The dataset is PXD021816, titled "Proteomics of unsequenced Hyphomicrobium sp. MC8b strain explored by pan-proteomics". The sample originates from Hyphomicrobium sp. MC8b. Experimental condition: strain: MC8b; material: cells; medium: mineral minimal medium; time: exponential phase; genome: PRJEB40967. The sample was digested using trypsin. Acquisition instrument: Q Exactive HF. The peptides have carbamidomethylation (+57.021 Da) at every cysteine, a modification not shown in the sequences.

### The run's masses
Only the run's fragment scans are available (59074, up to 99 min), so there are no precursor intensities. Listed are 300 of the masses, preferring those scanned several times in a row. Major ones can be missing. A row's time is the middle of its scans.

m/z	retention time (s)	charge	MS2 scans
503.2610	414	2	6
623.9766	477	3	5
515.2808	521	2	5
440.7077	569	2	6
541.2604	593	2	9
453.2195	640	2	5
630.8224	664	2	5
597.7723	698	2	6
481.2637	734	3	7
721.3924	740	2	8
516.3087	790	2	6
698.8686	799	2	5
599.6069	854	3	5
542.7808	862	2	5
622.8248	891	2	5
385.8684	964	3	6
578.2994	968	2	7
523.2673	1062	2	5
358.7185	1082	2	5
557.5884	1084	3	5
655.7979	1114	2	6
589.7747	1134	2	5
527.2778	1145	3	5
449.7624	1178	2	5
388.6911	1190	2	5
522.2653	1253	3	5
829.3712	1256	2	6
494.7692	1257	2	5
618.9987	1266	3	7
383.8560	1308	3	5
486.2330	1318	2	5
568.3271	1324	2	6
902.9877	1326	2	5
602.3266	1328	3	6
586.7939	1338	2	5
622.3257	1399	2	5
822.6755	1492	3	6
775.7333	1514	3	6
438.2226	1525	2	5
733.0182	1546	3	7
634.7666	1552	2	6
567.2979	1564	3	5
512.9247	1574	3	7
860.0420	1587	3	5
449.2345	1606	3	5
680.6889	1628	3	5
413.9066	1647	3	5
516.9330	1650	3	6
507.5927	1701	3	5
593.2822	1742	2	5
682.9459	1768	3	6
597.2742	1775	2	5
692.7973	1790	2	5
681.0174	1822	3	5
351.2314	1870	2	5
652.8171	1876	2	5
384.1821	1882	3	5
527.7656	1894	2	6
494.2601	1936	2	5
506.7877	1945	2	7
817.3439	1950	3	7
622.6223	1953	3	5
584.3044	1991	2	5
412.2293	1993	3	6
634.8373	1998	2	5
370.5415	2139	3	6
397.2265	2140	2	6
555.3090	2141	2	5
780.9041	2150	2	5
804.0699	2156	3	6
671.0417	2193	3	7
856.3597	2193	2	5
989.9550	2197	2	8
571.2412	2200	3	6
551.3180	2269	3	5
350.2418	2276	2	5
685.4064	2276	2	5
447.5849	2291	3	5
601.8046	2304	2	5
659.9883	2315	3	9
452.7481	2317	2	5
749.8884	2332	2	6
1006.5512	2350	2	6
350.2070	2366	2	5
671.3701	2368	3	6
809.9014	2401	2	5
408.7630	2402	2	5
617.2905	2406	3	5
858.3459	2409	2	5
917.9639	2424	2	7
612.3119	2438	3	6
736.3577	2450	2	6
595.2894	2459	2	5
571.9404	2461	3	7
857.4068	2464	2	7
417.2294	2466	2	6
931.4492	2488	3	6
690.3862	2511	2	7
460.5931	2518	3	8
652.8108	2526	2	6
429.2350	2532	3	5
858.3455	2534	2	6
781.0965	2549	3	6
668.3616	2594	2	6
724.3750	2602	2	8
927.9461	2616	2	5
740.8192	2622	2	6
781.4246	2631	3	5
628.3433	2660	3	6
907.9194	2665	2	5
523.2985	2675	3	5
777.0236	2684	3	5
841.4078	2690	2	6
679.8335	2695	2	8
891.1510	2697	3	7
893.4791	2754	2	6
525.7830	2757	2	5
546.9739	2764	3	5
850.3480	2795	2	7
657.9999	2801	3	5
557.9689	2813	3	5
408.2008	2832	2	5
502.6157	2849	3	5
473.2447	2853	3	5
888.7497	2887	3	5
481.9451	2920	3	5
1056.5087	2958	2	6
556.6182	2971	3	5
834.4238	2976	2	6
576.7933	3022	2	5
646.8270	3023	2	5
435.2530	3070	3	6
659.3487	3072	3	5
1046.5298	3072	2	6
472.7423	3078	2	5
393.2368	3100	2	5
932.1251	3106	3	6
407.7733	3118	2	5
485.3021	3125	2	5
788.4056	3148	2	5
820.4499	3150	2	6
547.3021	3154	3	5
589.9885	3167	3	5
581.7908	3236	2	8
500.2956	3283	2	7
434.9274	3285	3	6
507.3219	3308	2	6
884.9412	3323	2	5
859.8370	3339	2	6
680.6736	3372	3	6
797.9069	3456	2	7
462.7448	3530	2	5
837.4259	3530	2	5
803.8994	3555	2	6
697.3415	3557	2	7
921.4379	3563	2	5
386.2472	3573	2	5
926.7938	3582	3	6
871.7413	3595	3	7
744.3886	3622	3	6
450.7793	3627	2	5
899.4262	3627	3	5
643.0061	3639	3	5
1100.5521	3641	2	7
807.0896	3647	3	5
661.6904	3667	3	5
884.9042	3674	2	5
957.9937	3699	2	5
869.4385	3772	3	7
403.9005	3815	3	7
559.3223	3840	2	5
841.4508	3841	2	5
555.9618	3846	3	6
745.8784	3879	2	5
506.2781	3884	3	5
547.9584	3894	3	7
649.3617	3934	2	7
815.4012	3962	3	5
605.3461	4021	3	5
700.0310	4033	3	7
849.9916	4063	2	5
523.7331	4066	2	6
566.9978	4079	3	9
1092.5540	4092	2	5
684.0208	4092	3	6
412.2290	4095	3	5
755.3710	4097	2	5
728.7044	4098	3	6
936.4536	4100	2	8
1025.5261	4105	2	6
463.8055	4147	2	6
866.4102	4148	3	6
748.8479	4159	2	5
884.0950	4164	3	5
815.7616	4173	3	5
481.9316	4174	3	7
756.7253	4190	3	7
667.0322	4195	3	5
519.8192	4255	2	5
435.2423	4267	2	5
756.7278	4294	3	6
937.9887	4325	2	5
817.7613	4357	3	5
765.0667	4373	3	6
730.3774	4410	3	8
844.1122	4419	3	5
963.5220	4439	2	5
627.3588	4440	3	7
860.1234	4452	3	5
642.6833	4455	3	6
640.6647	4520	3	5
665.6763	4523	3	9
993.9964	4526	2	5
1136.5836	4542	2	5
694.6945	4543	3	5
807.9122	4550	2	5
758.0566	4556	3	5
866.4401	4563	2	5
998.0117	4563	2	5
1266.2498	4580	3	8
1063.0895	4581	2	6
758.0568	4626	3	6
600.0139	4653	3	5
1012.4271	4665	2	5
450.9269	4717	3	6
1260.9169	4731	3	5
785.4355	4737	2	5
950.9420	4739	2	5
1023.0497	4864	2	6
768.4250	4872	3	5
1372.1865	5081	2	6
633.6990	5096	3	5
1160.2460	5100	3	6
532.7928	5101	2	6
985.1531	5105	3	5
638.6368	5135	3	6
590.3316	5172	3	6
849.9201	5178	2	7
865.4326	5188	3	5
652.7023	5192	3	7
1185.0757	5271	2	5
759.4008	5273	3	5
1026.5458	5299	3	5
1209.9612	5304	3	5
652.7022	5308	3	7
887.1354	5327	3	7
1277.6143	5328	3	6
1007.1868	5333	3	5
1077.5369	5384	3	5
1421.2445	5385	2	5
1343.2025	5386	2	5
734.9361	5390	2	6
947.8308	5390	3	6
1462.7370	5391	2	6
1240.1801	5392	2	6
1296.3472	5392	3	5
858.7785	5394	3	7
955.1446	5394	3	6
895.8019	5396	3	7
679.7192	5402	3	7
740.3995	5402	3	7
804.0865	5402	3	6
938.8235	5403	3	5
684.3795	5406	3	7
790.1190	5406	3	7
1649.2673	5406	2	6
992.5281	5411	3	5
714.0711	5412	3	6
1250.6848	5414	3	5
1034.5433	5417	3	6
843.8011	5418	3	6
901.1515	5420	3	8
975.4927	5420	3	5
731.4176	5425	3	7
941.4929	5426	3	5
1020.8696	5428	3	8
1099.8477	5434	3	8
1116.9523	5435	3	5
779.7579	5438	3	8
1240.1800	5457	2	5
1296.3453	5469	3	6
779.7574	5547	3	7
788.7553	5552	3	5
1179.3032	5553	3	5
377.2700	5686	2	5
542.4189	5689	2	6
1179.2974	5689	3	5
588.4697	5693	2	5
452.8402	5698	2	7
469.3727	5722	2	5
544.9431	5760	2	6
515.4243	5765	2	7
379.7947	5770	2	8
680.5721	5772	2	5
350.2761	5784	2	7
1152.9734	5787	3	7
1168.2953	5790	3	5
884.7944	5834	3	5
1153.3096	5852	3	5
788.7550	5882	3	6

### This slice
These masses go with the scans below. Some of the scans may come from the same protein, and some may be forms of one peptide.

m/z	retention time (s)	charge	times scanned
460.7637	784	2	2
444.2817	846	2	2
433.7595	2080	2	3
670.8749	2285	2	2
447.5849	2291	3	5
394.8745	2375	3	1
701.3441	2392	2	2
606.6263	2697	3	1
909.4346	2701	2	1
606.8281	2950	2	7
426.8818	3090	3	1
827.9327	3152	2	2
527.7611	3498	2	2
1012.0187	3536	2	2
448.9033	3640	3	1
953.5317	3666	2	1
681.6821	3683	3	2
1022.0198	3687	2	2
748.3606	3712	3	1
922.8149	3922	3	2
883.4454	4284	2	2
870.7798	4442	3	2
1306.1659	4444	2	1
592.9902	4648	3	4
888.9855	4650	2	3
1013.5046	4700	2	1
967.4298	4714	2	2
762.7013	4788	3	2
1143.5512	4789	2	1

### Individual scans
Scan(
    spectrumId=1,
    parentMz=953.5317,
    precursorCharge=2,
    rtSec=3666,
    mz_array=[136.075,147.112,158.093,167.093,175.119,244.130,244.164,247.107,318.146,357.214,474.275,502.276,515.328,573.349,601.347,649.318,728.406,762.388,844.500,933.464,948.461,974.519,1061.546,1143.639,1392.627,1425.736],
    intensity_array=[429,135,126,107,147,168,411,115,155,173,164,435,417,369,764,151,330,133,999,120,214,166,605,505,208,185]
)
Leading candidate: KDLYEIGEIPPLGHVPK isolated at M+1 - secure, 99%
Peak assignments:
147.112  y1
244.164  y2
844.500  y8
1143.639  y11
244.130  b2
357.214  b3
649.318  b5
762.388  b6
948.461  b8
1061.546  b9
1425.736  b13
502.276  b4-H2O
601.347  internal-PPLGHV
136.075  imm. Y

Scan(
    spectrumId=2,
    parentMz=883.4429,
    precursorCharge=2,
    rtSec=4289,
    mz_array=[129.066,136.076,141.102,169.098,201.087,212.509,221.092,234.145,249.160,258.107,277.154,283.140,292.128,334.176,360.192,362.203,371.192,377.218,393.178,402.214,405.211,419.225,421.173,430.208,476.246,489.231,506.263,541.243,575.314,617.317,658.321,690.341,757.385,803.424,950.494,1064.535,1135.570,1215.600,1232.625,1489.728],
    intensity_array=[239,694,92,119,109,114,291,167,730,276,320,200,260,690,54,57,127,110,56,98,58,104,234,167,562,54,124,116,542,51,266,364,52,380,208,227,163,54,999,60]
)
Leading candidate: LYGAEPANFLDVGGGASK - secure, 99%
Peak assignments:
234.145  y2
362.203  y4
419.225  y5
476.246  y6
575.314  y7
690.341  y8
803.424  y9
402.214  y9++
950.494  y10
1064.535  y11
1135.570  y12
1232.625  y13
1489.728  y16
277.154  b2
334.176  b3
405.211  b4
1215.600  y13-NH3
249.160  a2
377.218  a4
129.066  internal-GA
141.102  internal-PA-CO
169.098  internal-PA
201.087  internal-AE
221.092  internal-YG
258.107  internal-GAE
283.140  internal-PAN
292.128  internal-YGA
421.173  internal-YGAE
430.208  internal-PANF
658.321  internal-PANFLD
136.076  imm. Y

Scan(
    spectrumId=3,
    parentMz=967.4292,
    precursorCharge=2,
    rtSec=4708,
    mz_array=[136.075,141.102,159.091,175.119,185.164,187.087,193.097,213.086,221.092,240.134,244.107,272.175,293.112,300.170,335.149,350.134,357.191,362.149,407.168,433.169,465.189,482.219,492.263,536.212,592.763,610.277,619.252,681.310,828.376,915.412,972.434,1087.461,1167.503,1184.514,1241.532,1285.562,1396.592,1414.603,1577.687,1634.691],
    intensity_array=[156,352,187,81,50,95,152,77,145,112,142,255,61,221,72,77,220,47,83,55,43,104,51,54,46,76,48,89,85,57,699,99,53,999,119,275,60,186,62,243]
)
Leading candidate: IWGYETPDGSFAQFCR - secure, 99%
Peak assignments:
175.119  y1
335.149  y2
482.219  y3
610.277  y4
681.310  y5
828.376  y6
915.412  y7
972.434  y8
1087.461  y9
1184.514  y10
592.763  y10++
1285.562  y11
1414.603  y12
1634.691  y14
300.170  b2
357.191  b3
465.189  y3-NH3
1396.592  y12-H2O
272.175  a2
193.097  internal-GY-CO
213.086  internal-PD
221.092  internal-GY
244.107  internal-WG
293.112  internal-YE
350.134  internal-GYE
407.168  internal-WGY
536.212  internal-WGYE
136.075  imm. Y
159.091  imm. W

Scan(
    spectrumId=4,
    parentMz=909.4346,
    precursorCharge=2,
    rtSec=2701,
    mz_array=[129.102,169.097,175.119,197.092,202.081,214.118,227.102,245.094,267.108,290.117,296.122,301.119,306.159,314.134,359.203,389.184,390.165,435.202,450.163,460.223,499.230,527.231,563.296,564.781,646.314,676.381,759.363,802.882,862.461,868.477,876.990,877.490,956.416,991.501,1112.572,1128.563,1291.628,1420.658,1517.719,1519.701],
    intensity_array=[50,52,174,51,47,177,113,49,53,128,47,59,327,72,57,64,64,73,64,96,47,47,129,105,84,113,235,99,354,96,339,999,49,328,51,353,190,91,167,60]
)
Leading candidate: VNSPEYHEWLKEMR - secure, 99%
Peak assignments:
175.119  y1
306.159  y2
435.202  y3
563.296  y4
676.381  y5
862.461  y6
991.501  y7
1128.563  y8
564.781  y8++
1291.628  y9
646.314  y9++
1420.658  y10
1517.719  y11
759.363  y11++
802.882  y12++
214.118  b2
956.416  b8
197.092  b2-NH3
202.081  internal-NS
227.102  internal-PE
267.108  internal-HE
296.122  internal-SPE-H2O
314.134  internal-SPE
389.184  internal-KEM
390.165  internal-PEY

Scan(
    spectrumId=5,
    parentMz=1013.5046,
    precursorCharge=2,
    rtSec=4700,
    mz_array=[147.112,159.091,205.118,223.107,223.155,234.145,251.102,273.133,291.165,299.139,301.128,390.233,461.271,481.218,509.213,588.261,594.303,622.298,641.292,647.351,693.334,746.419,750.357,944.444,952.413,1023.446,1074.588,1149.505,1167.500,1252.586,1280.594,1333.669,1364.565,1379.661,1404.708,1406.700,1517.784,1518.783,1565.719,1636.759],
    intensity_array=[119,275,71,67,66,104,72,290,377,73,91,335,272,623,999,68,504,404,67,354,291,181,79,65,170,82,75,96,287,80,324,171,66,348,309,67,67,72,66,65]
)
Leading candidate: [-17.0265]-QPYHIAGSDASGIVWAVGSK - secure, 99%
Peak assignments:
147.112  y1
234.145  y2
291.165  y3
390.233  y4
461.271  y5
647.351  y6
746.419  y7
1074.588  y11
1333.669  y14
1404.708  y15
1517.784  y16
509.213  b4
622.298  b5
693.334  b6
750.357  b7
952.413  b9
1023.446  b10
1167.500  b12
1280.594  b13
1379.661  b14
1565.719  b15
1636.759  b16
1149.505  b12-H2O
481.218  a4
594.303  a5
1252.586  a13
273.133  internal-YH-CO
301.128  internal-YH
159.091  imm. W
1518.783  y16 iso1

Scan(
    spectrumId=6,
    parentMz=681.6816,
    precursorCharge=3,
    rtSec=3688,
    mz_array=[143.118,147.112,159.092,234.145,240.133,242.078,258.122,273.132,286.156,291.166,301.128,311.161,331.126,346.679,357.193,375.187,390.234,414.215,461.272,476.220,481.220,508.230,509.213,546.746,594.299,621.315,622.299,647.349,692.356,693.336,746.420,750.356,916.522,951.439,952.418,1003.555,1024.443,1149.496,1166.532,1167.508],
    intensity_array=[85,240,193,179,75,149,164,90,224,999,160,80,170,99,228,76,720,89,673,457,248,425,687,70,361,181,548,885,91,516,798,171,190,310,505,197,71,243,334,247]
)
Relative to scan 5, the neutral mass is about 17.03 Da heavier. Recurring here: scan 5's y1, y2, y3, y4, y5, y6 and y7.
Leading candidate: QPYHIAGSDASGIVWAVGSK - probable, 90%
Peak assignments:
147.112  y1
234.145  y2
291.166  y3
390.234  y4
461.272  y5
647.349  y6
746.420  y7
916.522  y9
1003.555  y10
508.230  b4-H2O
509.213  b4-NH3
621.315  b5-H2O
622.299  b5-NH3
311.161  b5-H2O++
692.356  b6-H2O
693.336  b6-NH3
346.679  b6-H2O++
750.356  b7-NH3
375.187  b7-H2O++
952.418  b9-NH3
476.220  b9-H2O++
1167.508  b12-NH3
258.122  internal-WA
273.132  internal-YH-CO
286.156  internal-VW
301.128  internal-YH
331.126  internal-AGSD
357.193  internal-VWA
414.215  internal-YHI
159.092  imm. W

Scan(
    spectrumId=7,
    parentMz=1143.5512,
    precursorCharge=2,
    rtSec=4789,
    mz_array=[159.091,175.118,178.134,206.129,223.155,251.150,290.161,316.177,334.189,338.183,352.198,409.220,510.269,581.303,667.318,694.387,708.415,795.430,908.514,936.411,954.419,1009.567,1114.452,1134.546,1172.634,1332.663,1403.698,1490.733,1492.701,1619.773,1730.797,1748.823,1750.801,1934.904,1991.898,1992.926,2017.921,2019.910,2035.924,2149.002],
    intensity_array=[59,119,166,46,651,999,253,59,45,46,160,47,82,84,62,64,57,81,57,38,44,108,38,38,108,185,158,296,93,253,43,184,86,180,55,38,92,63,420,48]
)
Leading candidate: HLTWEESACYTLTLATAYR - secure, 99%
Peak assignments:
175.118  y1
338.183  y2
409.220  y3
510.269  y4
581.303  y5
694.387  y6
795.430  y7
908.514  y8
1009.567  y9
1172.634  y10
1332.663  y11
1403.698  y12
1490.733  y13
1619.773  y14
1748.823  y15
1934.904  y16
2035.924  y17
2149.002  y18
251.150  b2
352.198  b3
667.318  b5
954.419  b8
1114.452  b9
1730.797  y15-H2O
2017.921  y17-H2O
334.189  b3-H2O
936.411  b8-H2O
223.155  a2
1134.546  p-H2O++
159.091  imm. W

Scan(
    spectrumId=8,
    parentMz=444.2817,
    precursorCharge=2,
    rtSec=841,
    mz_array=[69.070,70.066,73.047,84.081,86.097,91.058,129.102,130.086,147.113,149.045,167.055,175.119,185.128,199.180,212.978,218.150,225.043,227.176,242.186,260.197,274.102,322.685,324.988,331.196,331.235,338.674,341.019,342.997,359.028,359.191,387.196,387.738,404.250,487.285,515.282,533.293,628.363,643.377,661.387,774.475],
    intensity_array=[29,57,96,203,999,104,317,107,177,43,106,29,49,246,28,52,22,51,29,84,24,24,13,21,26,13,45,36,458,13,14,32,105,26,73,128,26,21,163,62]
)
Leading candidate: ILKESGLK - secure, 99%
Peak assignments:
147.113  y1
260.197  y2
404.250  y4
533.293  y5
661.387  y6
331.196  y6++
774.475  y7
387.738  y7++
227.176  b2
628.363  b6
129.102  y1-H2O
130.086  y1-NH3
242.186  y2-H2O
515.282  y5-H2O
643.377  y6-H2O
322.685  y6-NH3++
199.180  a2
274.102  internal-ESG
84.081  imm. K-NH3
86.097  imm. L/I

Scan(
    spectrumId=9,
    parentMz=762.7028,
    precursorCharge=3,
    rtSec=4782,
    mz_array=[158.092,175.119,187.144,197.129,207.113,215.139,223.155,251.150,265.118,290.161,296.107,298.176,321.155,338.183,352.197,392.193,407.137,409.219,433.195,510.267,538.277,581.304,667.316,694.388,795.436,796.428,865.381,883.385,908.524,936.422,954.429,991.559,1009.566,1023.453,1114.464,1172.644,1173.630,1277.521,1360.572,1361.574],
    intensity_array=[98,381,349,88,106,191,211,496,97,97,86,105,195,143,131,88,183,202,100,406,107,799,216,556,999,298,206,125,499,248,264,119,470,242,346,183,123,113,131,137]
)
Same neutral mass as scan 7, at another charge and at about the same time. The peaks in common include that scan's y2, y3, y4, y5, y6, y7, y8 and y9.
Leading candidate: HLTWEESACYTLTLATAYR - secure, 99%
Peak assignments:
175.119  y1
338.183  y2
409.219  y3
510.267  y4
581.304  y5
694.388  y6
795.436  y7
908.524  y8
1009.566  y9
251.150  b2
352.197  b3
538.277  b4
667.316  b5
954.429  b8
1114.464  b9
1277.521  b10
158.092  y1-NH3
321.155  y2-NH3
392.193  y3-NH3
991.559  y9-H2O
865.381  b7-H2O
433.195  b7-H2O++
936.422  b8-H2O
1360.572  b11-H2O
223.155  a2
187.144  internal-LT-CO
197.129  internal-LT-H2O
215.139  internal-LT
265.118  internal-YT
1361.574  b11-H2O iso1

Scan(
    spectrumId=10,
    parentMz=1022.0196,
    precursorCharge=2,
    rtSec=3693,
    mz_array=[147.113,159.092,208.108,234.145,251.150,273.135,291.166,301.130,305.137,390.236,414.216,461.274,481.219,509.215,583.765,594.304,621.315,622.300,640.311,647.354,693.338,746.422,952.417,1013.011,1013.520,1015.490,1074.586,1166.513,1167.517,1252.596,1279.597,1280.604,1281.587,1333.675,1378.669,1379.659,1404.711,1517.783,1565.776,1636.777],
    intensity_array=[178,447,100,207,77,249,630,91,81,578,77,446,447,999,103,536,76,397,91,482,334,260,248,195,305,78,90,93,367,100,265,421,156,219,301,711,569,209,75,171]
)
The same neutral mass as scan 6, in a different charge state and at about the same time. The peaks in common include that scan's y1, y2, y3, y4, y5, y6 and y7.
Leading candidate: QPYHIAGSDASGIVWAVGSK - secure, 99%
Peak assignments:
147.113  y1
234.145  y2
291.166  y3
390.236  y4
461.274  y5
647.354  y6
746.422  y7
1074.586  y11
1333.675  y14
1404.711  y15
1517.783  y16
208.108  b2-H2O
509.215  b4-NH3
621.315  b5-H2O
622.300  b5-NH3
693.338  b6-NH3
952.417  b9-NH3
1166.513  b12-H2O
1167.517  b12-NH3
583.765  b12-H2O++
1279.597  b13-H2O
1280.604  b13-NH3
640.311  b13-H2O++
1378.669  b14-H2O
1379.659  b14-NH3
1636.777  b16-NH3
1013.011  p-H2O++
1013.520  p-NH3++
251.150  internal-HI
273.135  internal-YH-CO
301.130  internal-YH
414.216  internal-YHI
159.092  imm. W

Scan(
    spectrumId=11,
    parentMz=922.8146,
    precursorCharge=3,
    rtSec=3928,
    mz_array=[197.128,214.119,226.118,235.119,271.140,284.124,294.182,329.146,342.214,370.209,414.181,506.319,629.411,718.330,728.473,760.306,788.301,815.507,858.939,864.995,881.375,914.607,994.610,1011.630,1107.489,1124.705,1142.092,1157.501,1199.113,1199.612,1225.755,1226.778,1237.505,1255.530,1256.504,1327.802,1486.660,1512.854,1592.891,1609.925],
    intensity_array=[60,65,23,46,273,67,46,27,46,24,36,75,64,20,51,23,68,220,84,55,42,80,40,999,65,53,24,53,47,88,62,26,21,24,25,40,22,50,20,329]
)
Leading candidate: GVNVDCVFEHPGETTIPVSVQVVKR - probable, 90%
Peak assignments:
629.411  y5
728.473  y6
815.507  y7
1011.630  y9
506.319  y9++
1124.705  y10
1225.755  y11
1512.854  y14
1609.925  y15
1199.113  y21++
271.140  b3
370.209  b4
1157.501  b10
994.610  y9-NH3
1592.891  y15-NH3
864.995  y16-H2O++
342.214  a4
197.128  internal-PV
214.119  internal-VN
235.119  internal-HP
284.124  internal-PGE
329.146  internal-NVD
1199.612  y21++ iso1

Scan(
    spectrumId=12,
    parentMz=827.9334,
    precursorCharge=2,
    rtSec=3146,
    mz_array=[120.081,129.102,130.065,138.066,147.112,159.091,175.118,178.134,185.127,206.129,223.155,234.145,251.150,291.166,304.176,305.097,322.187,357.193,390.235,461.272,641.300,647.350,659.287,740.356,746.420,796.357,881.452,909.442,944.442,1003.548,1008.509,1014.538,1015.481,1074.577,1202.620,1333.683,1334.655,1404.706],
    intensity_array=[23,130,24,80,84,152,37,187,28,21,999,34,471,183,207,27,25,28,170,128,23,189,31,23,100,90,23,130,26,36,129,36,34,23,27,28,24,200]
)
Against scan 6, the neutral mass is about 388.17 Da lighter. The peaks in common include that scan's y1, y2, y3, y4, y5, y6, y7 and y10.
Leading candidate: HIAGSDASGIVWAVGSK - secure, 99%
Peak assignments:
147.112  y1
234.145  y2
291.166  y3
390.235  y4
461.272  y5
647.350  y6
746.420  y7
1003.548  y10
1333.683  y14
1404.706  y15
251.150  b2
322.187  b3
796.357  b9
909.442  b10
1008.509  b11
129.102  y1-H2O
304.176  b3-H2O
223.155  a2
881.452  a10
185.127  internal-IA
357.193  internal-VWA
159.091  imm. W

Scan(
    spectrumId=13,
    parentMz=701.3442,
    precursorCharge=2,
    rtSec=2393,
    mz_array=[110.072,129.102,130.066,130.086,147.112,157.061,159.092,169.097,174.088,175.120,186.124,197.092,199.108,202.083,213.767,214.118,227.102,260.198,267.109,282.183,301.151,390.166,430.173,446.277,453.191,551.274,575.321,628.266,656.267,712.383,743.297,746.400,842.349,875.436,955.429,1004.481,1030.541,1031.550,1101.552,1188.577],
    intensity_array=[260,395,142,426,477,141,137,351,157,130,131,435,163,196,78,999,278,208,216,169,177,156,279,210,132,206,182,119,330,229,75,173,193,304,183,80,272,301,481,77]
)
Against scan 4, the neutral mass is about 416.18 Da lighter. Recurring here: that scan's b2. Moved by the same mass: scan 4's y4 to 147.112 (y1 here), y5 to 260.198 (y2 here), y6 to 446.277 (y3 here), y7 to 575.321 (y4 here), y8 to 712.383 (y5 here).
Leading candidate: VNSPEYHEWLK - secure, 99%
Peak assignments:
147.112  y1
260.198  y2
446.277  y3
575.321  y4
712.383  y5
875.436  y6
1004.481  y7
1101.552  y8
551.274  y8++
1188.577  y9
214.118  b2
301.151  b3
129.102  y1-H2O
130.086  y1-NH3
197.092  b2-NH3
186.124  a2
174.088  internal-NS-CO
199.108  internal-PE-CO
202.083  internal-NS
227.102  internal-PE
267.109  internal-HE
390.166  internal-PEY
430.173  internal-EYH
453.191  internal-HEW
656.267  internal-PEYHE
842.349  internal-PEYHEW
110.072  imm. H
159.092  imm. W

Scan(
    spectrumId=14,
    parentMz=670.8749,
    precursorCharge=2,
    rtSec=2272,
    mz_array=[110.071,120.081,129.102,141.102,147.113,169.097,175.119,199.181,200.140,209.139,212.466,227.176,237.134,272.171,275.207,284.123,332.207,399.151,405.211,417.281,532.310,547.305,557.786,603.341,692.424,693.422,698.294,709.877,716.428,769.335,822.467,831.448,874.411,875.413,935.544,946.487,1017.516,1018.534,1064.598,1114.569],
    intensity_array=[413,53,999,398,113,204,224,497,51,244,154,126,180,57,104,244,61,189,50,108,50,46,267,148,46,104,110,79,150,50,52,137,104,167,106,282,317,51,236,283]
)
Leading candidate: IIPADDLADAAKK - secure, 99%
Peak assignments:
147.113  y1
275.207  y2
417.281  y4
532.310  y5
603.341  y6
716.428  y7
831.448  y8
946.487  y9
1017.516  y10
1114.569  y11
557.786  y11++
227.176  b2
129.102  y1-H2O
199.181  a2
284.123  internal-PAD
399.151  internal-PADD

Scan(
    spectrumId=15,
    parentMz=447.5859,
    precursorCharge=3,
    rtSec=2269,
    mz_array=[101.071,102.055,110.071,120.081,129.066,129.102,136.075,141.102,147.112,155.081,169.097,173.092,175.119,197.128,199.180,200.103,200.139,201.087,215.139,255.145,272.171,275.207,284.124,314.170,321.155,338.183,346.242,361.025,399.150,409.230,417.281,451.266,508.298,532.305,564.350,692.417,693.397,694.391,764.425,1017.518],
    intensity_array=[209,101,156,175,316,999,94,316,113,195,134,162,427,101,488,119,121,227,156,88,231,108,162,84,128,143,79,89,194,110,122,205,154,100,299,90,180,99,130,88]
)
Same neutral mass as scan 14, in a different charge state and at about the same time. Shared peaks include scan 14's y1, y2, y4, y5 and y10.
Leading candidate: IIPADDLADAAKK - probable, 90%
Peak assignments:
147.112  y1
275.207  y2
346.242  y3
417.281  y4
532.305  y5
1017.518  y10
129.102  y1-H2O
199.180  a2
Apparently also in the isolation window: GAAEILYR [z=2] - b2 129.066, y1 175.119, b3 200.103, y2 338.183, y3 451.266, y4 564.350, y6 764.425

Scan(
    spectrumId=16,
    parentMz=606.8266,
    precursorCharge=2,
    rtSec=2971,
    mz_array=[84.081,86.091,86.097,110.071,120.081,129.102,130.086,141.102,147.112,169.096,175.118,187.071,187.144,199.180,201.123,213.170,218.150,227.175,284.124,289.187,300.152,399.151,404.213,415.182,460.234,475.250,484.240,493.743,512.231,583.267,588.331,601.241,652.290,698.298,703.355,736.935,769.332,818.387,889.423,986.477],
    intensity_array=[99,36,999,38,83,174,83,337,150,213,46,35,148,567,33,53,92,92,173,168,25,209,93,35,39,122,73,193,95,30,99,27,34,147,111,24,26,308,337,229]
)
Compared with scan 14, the neutral mass is about 128.10 Da lighter. Recurring here: scan 14's b2 and y1. Shifted by that mass: that scan's y4 to 289.187 (y3 here), y5 to 404.213 (y4 here), y6 to 475.250 (y5 here), y7 to 588.331 (y6 here), y8 to 703.355 (y7 here).
Leading candidate: IIPADDLADAAK - secure, 99%
Peak assignments:
147.112  y1
218.150  y2
289.187  y3
404.213  y4
475.250  y5
588.331  y6
703.355  y7
818.387  y8
889.423  y9
986.477  y10
493.743  y10++
227.175  b2
129.102  y1-H2O
130.086  y1-NH3
201.123  y2-NH3
199.180  a2
141.102  internal-PA-CO
169.096  internal-PA
187.071  internal-AD
284.124  internal-PAD
300.152  internal-DLA
399.151  internal-PADD
415.182  internal-ADDL
512.231  internal-PADDL
583.267  internal-PADDLA
84.081  imm. K-NH3
86.097  imm. L/I

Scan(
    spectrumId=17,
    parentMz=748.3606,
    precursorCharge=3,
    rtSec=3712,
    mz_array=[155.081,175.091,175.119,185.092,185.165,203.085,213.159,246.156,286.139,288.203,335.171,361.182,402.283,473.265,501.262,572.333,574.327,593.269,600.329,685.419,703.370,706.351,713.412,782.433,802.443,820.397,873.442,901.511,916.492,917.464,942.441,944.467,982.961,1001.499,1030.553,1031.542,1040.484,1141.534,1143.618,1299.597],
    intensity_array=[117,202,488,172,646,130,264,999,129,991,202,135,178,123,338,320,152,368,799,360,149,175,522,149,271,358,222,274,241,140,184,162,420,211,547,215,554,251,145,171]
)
Leading candidate: RGGMVVICAGTTGYNLTMDAR - secure, 99%
Peak assignments:
175.119  y1
246.156  y2
361.182  y3
593.269  y5
706.351  y6
820.397  y7
1040.484  y9
1141.534  y10
1299.597  y12
501.262  b5
600.329  b6
713.412  b7
873.442  b8
1001.499  b10
473.265  a5
572.333  a6
685.419  a7
185.165  internal-VI-CO
213.159  internal-VI

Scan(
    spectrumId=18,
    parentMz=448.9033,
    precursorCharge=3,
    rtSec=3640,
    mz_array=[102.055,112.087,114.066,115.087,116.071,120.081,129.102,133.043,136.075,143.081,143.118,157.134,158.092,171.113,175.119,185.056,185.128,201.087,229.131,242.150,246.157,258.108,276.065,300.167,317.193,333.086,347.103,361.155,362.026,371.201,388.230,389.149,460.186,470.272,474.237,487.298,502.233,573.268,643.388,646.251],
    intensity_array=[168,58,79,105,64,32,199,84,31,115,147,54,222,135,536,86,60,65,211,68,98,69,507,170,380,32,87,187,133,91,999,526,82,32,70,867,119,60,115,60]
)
Leading candidate: CDIIAEGVVAAAR - secure, 99%
Peak assignments:
175.119  y1
246.157  y2
317.193  y3
388.230  y4
487.298  y5
643.388  y7
276.065  b2
389.149  b3
502.233  b4
573.268  b5
158.092  y1-NH3
229.131  y2-NH3
300.167  y3-NH3
371.201  y4-NH3
470.272  y5-NH3
133.043  a1
361.155  a3
474.237  a4
115.087  internal-AA-CO
143.081  internal-AA
143.118  internal-VA-CO
157.134  internal-IA-CO
171.113  internal-VA
185.128  internal-IA
201.087  internal-AE
242.150  internal-VAA
258.108  internal-AEG
102.055  imm. E
112.087  imm. R-NH3

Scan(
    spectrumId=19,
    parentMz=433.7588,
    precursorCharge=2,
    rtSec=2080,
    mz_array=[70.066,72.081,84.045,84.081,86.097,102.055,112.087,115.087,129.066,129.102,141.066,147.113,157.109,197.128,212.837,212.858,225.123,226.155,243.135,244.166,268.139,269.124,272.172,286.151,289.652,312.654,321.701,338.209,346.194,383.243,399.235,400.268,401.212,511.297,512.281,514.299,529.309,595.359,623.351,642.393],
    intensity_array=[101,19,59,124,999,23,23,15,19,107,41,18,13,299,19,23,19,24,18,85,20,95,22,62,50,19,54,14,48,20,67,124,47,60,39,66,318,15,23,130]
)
Leading candidate: [-17.0265]-QLLERPK - secure, 99%
Peak assignments:
147.113  y1
244.166  y2
400.268  y3
529.309  y4
642.393  y5
321.701  y5++
225.123  b2
338.209  b3
623.351  b5
129.102  y1-H2O
226.155  y2-H2O
383.243  y3-NH3
511.297  y4-H2O
512.281  y4-NH3
84.045  a1
197.128  a2
595.359  a5
243.135  internal-LE
268.139  internal-ER-H2O
286.151  internal-ER
399.235  internal-LER
70.066  imm. P
84.081  imm. K-NH3
86.097  imm. L/I
102.055  imm. E
112.087  imm. R-NH3

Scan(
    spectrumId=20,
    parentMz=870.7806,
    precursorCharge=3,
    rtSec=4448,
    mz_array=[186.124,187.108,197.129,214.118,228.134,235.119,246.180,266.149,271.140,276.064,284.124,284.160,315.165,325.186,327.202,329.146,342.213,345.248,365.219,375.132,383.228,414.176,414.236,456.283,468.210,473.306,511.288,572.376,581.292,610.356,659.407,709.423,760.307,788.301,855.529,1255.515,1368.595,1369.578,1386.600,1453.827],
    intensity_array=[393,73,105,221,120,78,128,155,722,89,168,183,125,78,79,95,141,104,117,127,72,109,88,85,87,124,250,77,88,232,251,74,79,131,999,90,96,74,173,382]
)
Compared with scan 11, the neutral mass is about 156.10 Da lighter. The peaks in common include scan 11's b3. Moved by the same mass: scan 11's y5 to 473.306 (y4 here), y6 to 572.376 (y5 here), y7 to 659.407 (y6 here), y9 to 855.529 (y8 here), y15 to 1453.827 (y14 here).
Leading candidate: GVNVDCVFEHPGETTIPVSVQVVK - probable, 90%
Peak assignments:
246.180  y2
345.248  y3
473.306  y4
572.376  y5
659.407  y6
855.529  y8
1453.827  y14
271.140  b3
456.283  y4-NH3
468.210  b5-NH3
186.124  internal-VN-CO
187.108  internal-VS
197.129  internal-PV
214.118  internal-VN
228.134  internal-VQ
235.119  internal-HP
266.149  internal-PVS-H2O
276.064  internal-DC
284.124  internal-PGE
284.160  internal-PVS
315.165  internal-SVQ
327.202  internal-VQV
329.146  internal-NVD
375.132  internal-VDC
383.228  internal-PVSV
414.176  internal-FEH
414.236  internal-VSVQ
511.288  internal-PVSVQ
610.356  internal-PVSVQV

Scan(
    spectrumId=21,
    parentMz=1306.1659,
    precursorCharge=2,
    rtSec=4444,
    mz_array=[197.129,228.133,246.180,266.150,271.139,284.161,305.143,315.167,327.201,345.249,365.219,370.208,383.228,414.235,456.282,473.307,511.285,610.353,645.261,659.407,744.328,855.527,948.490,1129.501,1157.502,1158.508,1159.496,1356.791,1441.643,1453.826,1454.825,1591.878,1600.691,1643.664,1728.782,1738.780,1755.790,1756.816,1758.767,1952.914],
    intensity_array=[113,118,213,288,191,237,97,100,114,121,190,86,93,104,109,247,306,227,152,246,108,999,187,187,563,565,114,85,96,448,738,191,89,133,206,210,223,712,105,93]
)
Leading candidate: GVNVDCVFEHPGETTIPVSVQVVK isolated at M+1 - probable, 90%
Peak assignments:
246.180  y2
345.249  y3
473.307  y4
659.407  y6
855.527  y8
1453.826  y14
271.139  b3
370.208  b4
645.261  b6
744.328  b7
1157.502  b10
1755.790  b16
456.282  y4-NH3
1738.780  b16-NH3
1129.501  a10
197.129  internal-PV
228.133  internal-VQ
266.150  internal-PVS-H2O
284.161  internal-PVS
315.167  internal-SVQ
327.201  internal-VQV
383.228  internal-PVSV
414.235  internal-VSVQ
511.285  internal-PVSVQ
610.353  internal-PVSVQV
1158.508  b10 iso1
1454.825  y14 iso1

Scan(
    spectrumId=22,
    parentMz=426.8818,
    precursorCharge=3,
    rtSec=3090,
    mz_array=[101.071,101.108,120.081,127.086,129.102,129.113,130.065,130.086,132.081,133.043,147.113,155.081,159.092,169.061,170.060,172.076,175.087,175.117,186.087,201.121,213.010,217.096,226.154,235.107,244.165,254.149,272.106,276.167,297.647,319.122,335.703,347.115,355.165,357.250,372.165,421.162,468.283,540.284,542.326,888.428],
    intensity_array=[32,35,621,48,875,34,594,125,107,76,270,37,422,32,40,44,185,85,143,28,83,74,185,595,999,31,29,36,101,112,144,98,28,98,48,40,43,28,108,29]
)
Leading candidate: DFKCWGQLPK - secure, 99%
Peak assignments:
147.113  y1
244.165  y2
357.250  y3
542.326  y5
888.428  y7
129.102  y1-H2O
130.086  y1-NH3
226.154  y2-H2O
468.283  y4-NH3
235.107  a2
186.087  internal-GQ
319.122  internal-CW-CO
347.115  internal-CW
372.165  internal-WGQ
101.071  imm. Q
101.108  imm. K
120.081  imm. F
133.043  imm. C(cam)
159.092  imm. W

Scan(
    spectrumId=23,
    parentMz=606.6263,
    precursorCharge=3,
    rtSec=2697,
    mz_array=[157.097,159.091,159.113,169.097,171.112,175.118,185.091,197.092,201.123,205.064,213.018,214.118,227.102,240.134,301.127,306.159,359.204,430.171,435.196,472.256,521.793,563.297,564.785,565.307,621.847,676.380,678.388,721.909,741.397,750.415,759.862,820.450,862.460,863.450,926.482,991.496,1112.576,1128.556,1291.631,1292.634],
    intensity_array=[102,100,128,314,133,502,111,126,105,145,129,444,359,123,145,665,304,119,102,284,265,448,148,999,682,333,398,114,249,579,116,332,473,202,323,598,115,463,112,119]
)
The same neutral mass as scan 4, in a different charge state and at about the same time. Shared peaks include that scan's y3, y4, y5, y6, y7, y8, y8++ and y9.
Leading candidate: VNSPEYHEWLKEMR - secure, 99%
Peak assignments:
175.118  y1
306.159  y2
435.196  y3
563.297  y4
676.380  y5
862.460  y6
991.496  y7
1128.556  y8
564.785  y8++
1291.631  y9
214.118  b2
197.092  b2-NH3
430.171  internal-EYH
159.091  imm. W
1292.634  y9 iso1

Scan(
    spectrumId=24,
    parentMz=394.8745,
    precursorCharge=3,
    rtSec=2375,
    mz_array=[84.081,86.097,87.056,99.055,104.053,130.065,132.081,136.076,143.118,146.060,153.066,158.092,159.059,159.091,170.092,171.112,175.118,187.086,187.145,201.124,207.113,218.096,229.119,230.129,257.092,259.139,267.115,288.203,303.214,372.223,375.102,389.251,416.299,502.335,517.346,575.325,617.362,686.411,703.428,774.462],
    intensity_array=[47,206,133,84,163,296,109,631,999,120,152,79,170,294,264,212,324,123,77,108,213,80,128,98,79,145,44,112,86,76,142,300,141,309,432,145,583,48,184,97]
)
Leading candidate: NMYAWTIRK - secure, 99%
Peak assignments:
303.214  y2
416.299  y3
517.346  y4
703.428  y5
774.462  y6
87.056  a1
218.096  a2
84.081  imm. K-NH3
86.097  imm. L/I
104.053  imm. M
136.076  imm. Y
159.091  imm. W

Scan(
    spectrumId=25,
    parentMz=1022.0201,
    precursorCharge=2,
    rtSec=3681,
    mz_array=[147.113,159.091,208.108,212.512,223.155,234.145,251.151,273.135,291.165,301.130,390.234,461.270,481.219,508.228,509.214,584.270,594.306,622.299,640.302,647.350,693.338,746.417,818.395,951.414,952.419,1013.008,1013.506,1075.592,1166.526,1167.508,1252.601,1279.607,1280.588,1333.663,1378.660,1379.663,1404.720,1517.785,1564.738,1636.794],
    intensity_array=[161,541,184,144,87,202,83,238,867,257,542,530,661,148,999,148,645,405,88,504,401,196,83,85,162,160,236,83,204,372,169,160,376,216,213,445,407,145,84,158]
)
The same precursor as scan 10 and at about the same time. The peaks in common include that scan's y3, y4, y5, y6, y7, y14, y15 and y16.
Leading candidate: QPYHIAGSDASGIVWAVGSK - secure, 99%
Peak assignments:
147.113  y1
234.145  y2
291.165  y3
390.234  y4
461.270  y5
647.350  y6
746.417  y7
1333.663  y14
1404.720  y15
1517.785  y16
208.108  b2-H2O
508.228  b4-H2O
509.214  b4-NH3
622.299  b5-NH3
693.338  b6-NH3
952.419  b9-NH3
1166.526  b12-H2O
1167.508  b12-NH3
1279.607  b13-H2O
1280.588  b13-NH3
640.302  b13-H2O++
1378.660  b14-H2O
1379.663  b14-NH3
1564.738  b15-H2O
818.395  b16-H2O++
1013.008  p-H2O++
1013.506  p-NH3++
223.155  internal-HI-CO
251.151  internal-HI
273.135  internal-YH-CO
301.130  internal-YH
159.091  imm. W

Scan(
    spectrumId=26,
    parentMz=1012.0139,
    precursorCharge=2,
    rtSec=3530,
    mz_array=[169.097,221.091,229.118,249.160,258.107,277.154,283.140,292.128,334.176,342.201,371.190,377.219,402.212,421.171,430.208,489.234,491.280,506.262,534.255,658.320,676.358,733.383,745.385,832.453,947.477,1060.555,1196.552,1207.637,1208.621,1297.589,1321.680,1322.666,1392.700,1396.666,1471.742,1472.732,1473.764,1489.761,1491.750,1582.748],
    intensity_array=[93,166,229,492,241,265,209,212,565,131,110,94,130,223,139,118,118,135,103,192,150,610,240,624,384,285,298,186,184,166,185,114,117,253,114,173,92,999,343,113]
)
Relative to scan 2, the neutral mass is about 257.14 Da heavier. Shared peaks include that scan's b2 and b3. Moved by the same mass: scan 2's y2 to 491.280 (y4 here), y5 to 676.358 (y7 here), y6 to 733.383 (y8 here), y7 to 832.453 (y9 here), y8 to 947.477 (y10 here).
Leading candidate: LYGAEPANFLDVGGGASKEK - secure, 99%
Peak assignments:
491.280  y4
676.358  y7
733.383  y8
832.453  y9
947.477  y10
1060.555  y11
1207.637  y12
1321.680  y13
1392.700  y14
1489.761  y15
745.385  y15++
277.154  b2
334.176  b3
534.255  b5
1471.742  y15-H2O
1472.732  y15-NH3
249.160  a2
506.262  a5
169.097  internal-PA
221.091  internal-YG
229.118  internal-LD
258.107  internal-GAE
283.140  internal-PAN
292.128  internal-YGA
421.171  internal-YGAE
430.208  internal-PANF
658.320  internal-PANFLD

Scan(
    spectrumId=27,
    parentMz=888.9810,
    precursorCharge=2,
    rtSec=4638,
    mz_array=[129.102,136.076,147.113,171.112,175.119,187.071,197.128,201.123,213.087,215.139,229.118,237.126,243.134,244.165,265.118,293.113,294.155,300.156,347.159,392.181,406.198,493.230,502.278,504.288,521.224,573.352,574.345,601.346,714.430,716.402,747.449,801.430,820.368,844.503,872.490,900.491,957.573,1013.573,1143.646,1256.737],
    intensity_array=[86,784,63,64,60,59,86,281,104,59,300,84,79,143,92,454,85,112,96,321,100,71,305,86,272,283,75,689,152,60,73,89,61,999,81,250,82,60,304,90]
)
Leading candidate: DLYEIGEIPPLGHVPK - secure, 99%
Peak assignments:
147.113  y1
244.165  y2
747.449  y7
844.503  y8
1143.646  y11
1256.737  y12
229.118  b2
392.181  b3
521.224  b4
820.368  b7
129.102  y1-H2O
201.123  a2
493.230  a4
171.112  internal-IG
187.071  internal-GE
197.128  internal-VP
215.139  internal-EI-CO
243.134  internal-EI
265.118  internal-YE-CO
293.113  internal-YE
294.155  internal-GHV
300.156  internal-EIG
406.198  internal-LYE
502.278  internal-PPLGH
601.346  internal-PPLGHV
136.076  imm. Y

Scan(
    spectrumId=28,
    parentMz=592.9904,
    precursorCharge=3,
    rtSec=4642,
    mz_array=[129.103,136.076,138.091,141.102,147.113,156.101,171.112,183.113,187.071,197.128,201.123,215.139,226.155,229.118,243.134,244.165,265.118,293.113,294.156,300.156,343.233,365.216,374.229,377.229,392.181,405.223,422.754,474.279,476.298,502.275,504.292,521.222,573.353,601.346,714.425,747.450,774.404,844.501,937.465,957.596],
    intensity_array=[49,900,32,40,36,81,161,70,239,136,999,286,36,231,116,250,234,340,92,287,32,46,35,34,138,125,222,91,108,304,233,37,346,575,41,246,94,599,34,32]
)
Same neutral mass as scan 27, in a different charge state and at about the same time. The peaks in common include that scan's b2, b3, b4, y1, y2, y7 and y8.
Leading candidate: DLYEIGEIPPLGHVPK - secure, 99%
Peak assignments:
147.113  y1
244.165  y2
343.233  y3
747.450  y7
374.229  y7++
844.501  y8
422.754  y8++
229.118  b2
392.181  b3
521.222  b4
129.103  y1-H2O
226.155  y2-H2O
201.123  a2
171.112  internal-IG
187.071  internal-GE
197.128  internal-VP
215.139  internal-EI-CO
243.134  internal-EI
265.118  internal-YE-CO
293.113  internal-YE
294.156  internal-GHV
300.156  internal-EIG
365.216  internal-PPLG
405.223  internal-PLGH
502.275  internal-PPLGH
504.292  internal-PLGHV
601.346  internal-PPLGHV
136.076  imm. Y

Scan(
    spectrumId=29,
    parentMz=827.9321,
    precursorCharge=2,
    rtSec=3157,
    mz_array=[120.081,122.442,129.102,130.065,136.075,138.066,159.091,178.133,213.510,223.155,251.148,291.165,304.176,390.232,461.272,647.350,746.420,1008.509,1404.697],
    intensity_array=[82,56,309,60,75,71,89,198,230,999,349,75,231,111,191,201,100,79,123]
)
The same precursor as scan 12 and at about the same time. The peaks in common include that scan's b2, b11, y3, y4, y5, y6, y7 and y15.
Leading candidate: HIAGSDASGIVWAVGSK - probable, 90%
Peak assignments:
291.165  y3
390.232  y4
461.272  y5
647.350  y6
746.420  y7
1404.697  y15
251.148  b2
1008.509  b11
129.102  y1-H2O
304.176  b3-H2O
223.155  a2
159.091  imm. W

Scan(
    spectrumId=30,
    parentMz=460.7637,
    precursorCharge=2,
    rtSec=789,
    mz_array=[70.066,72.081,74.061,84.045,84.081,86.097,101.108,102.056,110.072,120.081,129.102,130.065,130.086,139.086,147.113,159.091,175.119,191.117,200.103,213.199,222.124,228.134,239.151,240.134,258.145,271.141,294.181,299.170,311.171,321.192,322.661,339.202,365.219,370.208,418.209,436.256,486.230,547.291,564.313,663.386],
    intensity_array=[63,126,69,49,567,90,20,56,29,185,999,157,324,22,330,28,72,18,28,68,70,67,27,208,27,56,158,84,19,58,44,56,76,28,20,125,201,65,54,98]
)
Leading candidate: EKVQAAFK - secure, 99%
Peak assignments:
147.113  y1
294.181  y2
365.219  y3
436.256  y4
564.313  y5
663.386  y6
258.145  b2
129.102  y1-H2O
130.086  y1-NH3
547.291  y5-NH3
240.134  b2-H2O
339.202  b3-H2O
102.056  a1
271.141  internal-QAA
299.170  internal-VQA
370.208  internal-VQAA
418.209  internal-QAAF
72.081  imm. V
84.045  imm. E-H2O
84.081  imm. K-NH3
101.108  imm. K
120.081  imm. F

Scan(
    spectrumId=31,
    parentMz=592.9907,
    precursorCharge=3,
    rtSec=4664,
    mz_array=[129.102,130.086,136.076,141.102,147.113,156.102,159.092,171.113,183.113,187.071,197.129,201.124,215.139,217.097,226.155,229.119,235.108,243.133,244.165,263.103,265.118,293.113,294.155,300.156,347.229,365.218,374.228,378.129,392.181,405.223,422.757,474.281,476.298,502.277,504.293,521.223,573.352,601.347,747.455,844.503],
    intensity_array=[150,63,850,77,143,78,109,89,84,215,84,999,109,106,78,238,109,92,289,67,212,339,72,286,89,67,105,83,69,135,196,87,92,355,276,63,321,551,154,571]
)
The same precursor as scan 28 and at about the same time. The peaks in common include scan 28's b3, b4, y1, y2, y7, y7++, y8 and y8++.
Leading candidate: DLYEIGEIPPLGHVPK - probable, 90%
Peak assignments:
147.113  y1
244.165  y2
747.455  y7
374.228  y7++
844.503  y8
422.757  y8++
229.119  b2
392.181  b3
521.223  b4
129.102  y1-H2O
130.086  y1-NH3
226.155  y2-H2O
201.124  a2
171.113  internal-IG
187.071  internal-GE
197.129  internal-VP
215.139  internal-EI-CO
243.133  internal-EI
265.118  internal-YE-CO
293.113  internal-YE
294.155  internal-GHV
300.156  internal-EIG
365.218  internal-PPLG
405.223  internal-PLGH
502.277  internal-PPLGH
504.293  internal-PLGHV
601.347  internal-PPLGHV
136.076  imm. Y

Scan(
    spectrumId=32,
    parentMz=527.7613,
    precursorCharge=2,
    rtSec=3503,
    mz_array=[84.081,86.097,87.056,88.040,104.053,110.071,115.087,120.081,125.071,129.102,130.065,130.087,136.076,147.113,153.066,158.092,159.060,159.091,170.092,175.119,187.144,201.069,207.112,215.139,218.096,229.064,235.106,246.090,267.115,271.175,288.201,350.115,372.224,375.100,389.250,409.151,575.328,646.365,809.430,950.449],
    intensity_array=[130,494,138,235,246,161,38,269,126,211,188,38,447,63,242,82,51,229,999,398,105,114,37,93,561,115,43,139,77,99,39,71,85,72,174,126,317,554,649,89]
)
Compared with scan 24, this peptide measures about 128.09 Da lighter. Shifted by that mass: scan 24's y2 to 175.119 (y1 here), y3 to 288.201 (y2 here), y4 to 389.250 (y3 here), y5 to 575.328 (y4 here), y6 to 646.365 (y5 here).
Leading candidate: NMYAWTIR - secure, 99%
Peak assignments:
175.119  y1
288.201  y2
389.250  y3
575.328  y4
646.365  y5
809.430  y6
246.090  b2
409.151  b3
158.092  y1-NH3
271.175  y2-NH3
372.224  y3-NH3
229.064  b2-NH3
87.056  a1
218.096  a2
187.144  internal-TI-CO
207.112  internal-YA-CO
215.139  internal-TI
235.106  internal-YA
86.097  imm. L/I
104.053  imm. M
136.076  imm. Y
159.091  imm. W

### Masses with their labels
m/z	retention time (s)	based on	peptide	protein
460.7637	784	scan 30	EKVQAAFK	sucC
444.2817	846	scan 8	ILKESGLK	sucC
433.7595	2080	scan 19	[-17.0265]-QLLERPK	Crotonyl-CoA carboxylase/reductase (A0A1I7MTN1)
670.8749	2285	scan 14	IIPADDLADAAKK	sucC
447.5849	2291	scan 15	IIPADDLADAAKK	sucC
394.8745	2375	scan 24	NMYAWTIRK	Crotonyl-CoA carboxylase/reductase (A0A1I7MTN1)
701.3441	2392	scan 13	VNSPEYHEWLK	Crotonyl-CoA carboxylase/reductase (A0A1I7MTN1)
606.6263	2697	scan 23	VNSPEYHEWLKEMR	Crotonyl-CoA carboxylase/reductase (A0A1I7MTN1)
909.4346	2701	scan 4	VNSPEYHEWLKEMR	Crotonyl-CoA carboxylase/reductase (A0A1I7MTN1)
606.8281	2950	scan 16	IIPADDLADAAK	sucC
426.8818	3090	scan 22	DFKCWGQLPK	a variant or close relative of Crotonyl-CoA carboxylase/reductase (A0A1I7MTN1)
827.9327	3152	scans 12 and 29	HIAGSDASGIVWAVGSK	Crotonyl-CoA carboxylase/reductase (A0A1I7MTN1)
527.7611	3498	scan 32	NMYAWTIR	Crotonyl-CoA carboxylase/reductase (A0A1I7MTN1)
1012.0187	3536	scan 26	LYGAEPANFLDVGGGASKEK	sucC
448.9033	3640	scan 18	CDIIAEGVVAAAR	sucC
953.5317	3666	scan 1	KDLYEIGEIPPLGHVPK isolated at M+1	Crotonyl-CoA carboxylase/reductase (A0A1I7MTN1)
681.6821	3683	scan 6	QPYHIAGSDASGIVWAVGSK	Crotonyl-CoA carboxylase/reductase (A0A1I7MTN1)
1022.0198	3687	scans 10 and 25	QPYHIAGSDASGIVWAVGSK	Crotonyl-CoA carboxylase/reductase (A0A1I7MTN1)
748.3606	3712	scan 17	RGGMVVICAGTTGYNLTMDAR	Crotonyl-CoA carboxylase/reductase (A0A1I7MTN1)
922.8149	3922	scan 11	GVNVDCVFEHPGETTIPVSVQVVKR	Crotonyl-CoA carboxylase/reductase (A0A1I7MTN1)
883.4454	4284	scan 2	LYGAEPANFLDVGGGASK	sucC
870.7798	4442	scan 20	GVNVDCVFEHPGETTIPVSVQVVK	Crotonyl-CoA carboxylase/reductase (A0A1I7MTN1)
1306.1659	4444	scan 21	GVNVDCVFEHPGETTIPVSVQVVK isolated at M+1	Crotonyl-CoA carboxylase/reductase (A0A1I7MTN1)
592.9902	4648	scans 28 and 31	DLYEIGEIPPLGHVPK	Crotonyl-CoA carboxylase/reductase (A0A1I7MTN1)
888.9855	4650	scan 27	DLYEIGEIPPLGHVPK	Crotonyl-CoA carboxylase/reductase (A0A1I7MTN1)
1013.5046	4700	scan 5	[-17.0265]-QPYHIAGSDASGIVWAVGSK	Crotonyl-CoA carboxylase/reductase (A0A1I7MTN1)
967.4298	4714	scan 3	IWGYETPDGSFAQFCR	Crotonyl-CoA carboxylase/reductase (A0A1I7MTN1)
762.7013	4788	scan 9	HLTWEESACYTLTLATAYR	Crotonyl-CoA carboxylase/reductase (A0A1I7MTN1)
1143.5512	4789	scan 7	HLTWEESACYTLTLATAYR	Crotonyl-CoA carboxylase/reductase (A0A1I7MTN1)

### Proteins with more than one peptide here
- Scans 1, 3, 4, 5, 6, 7, 9, 10, 11, 12, 13, 17, 19, 20, 21, 22, 23, 24, 25, 27, 28, 29, 31 and 32: 15 peptides of Crotonyl-CoA carboxylase/reductase (SAMN04488557_0099, A0A1I7MTN1, Hyphomicrobium facile) or of its close relatives.
- Scans 2, 8, 14, 15, 16, 18, 26 and 30: 7 peptides of Succinate--CoA ligase [ADP-forming] subunit beta (sucC, A0A1I7NSH0, Hyphomicrobium facile). These scans cover residues 288-313, 335-347 and 370-390 of its 399 residues.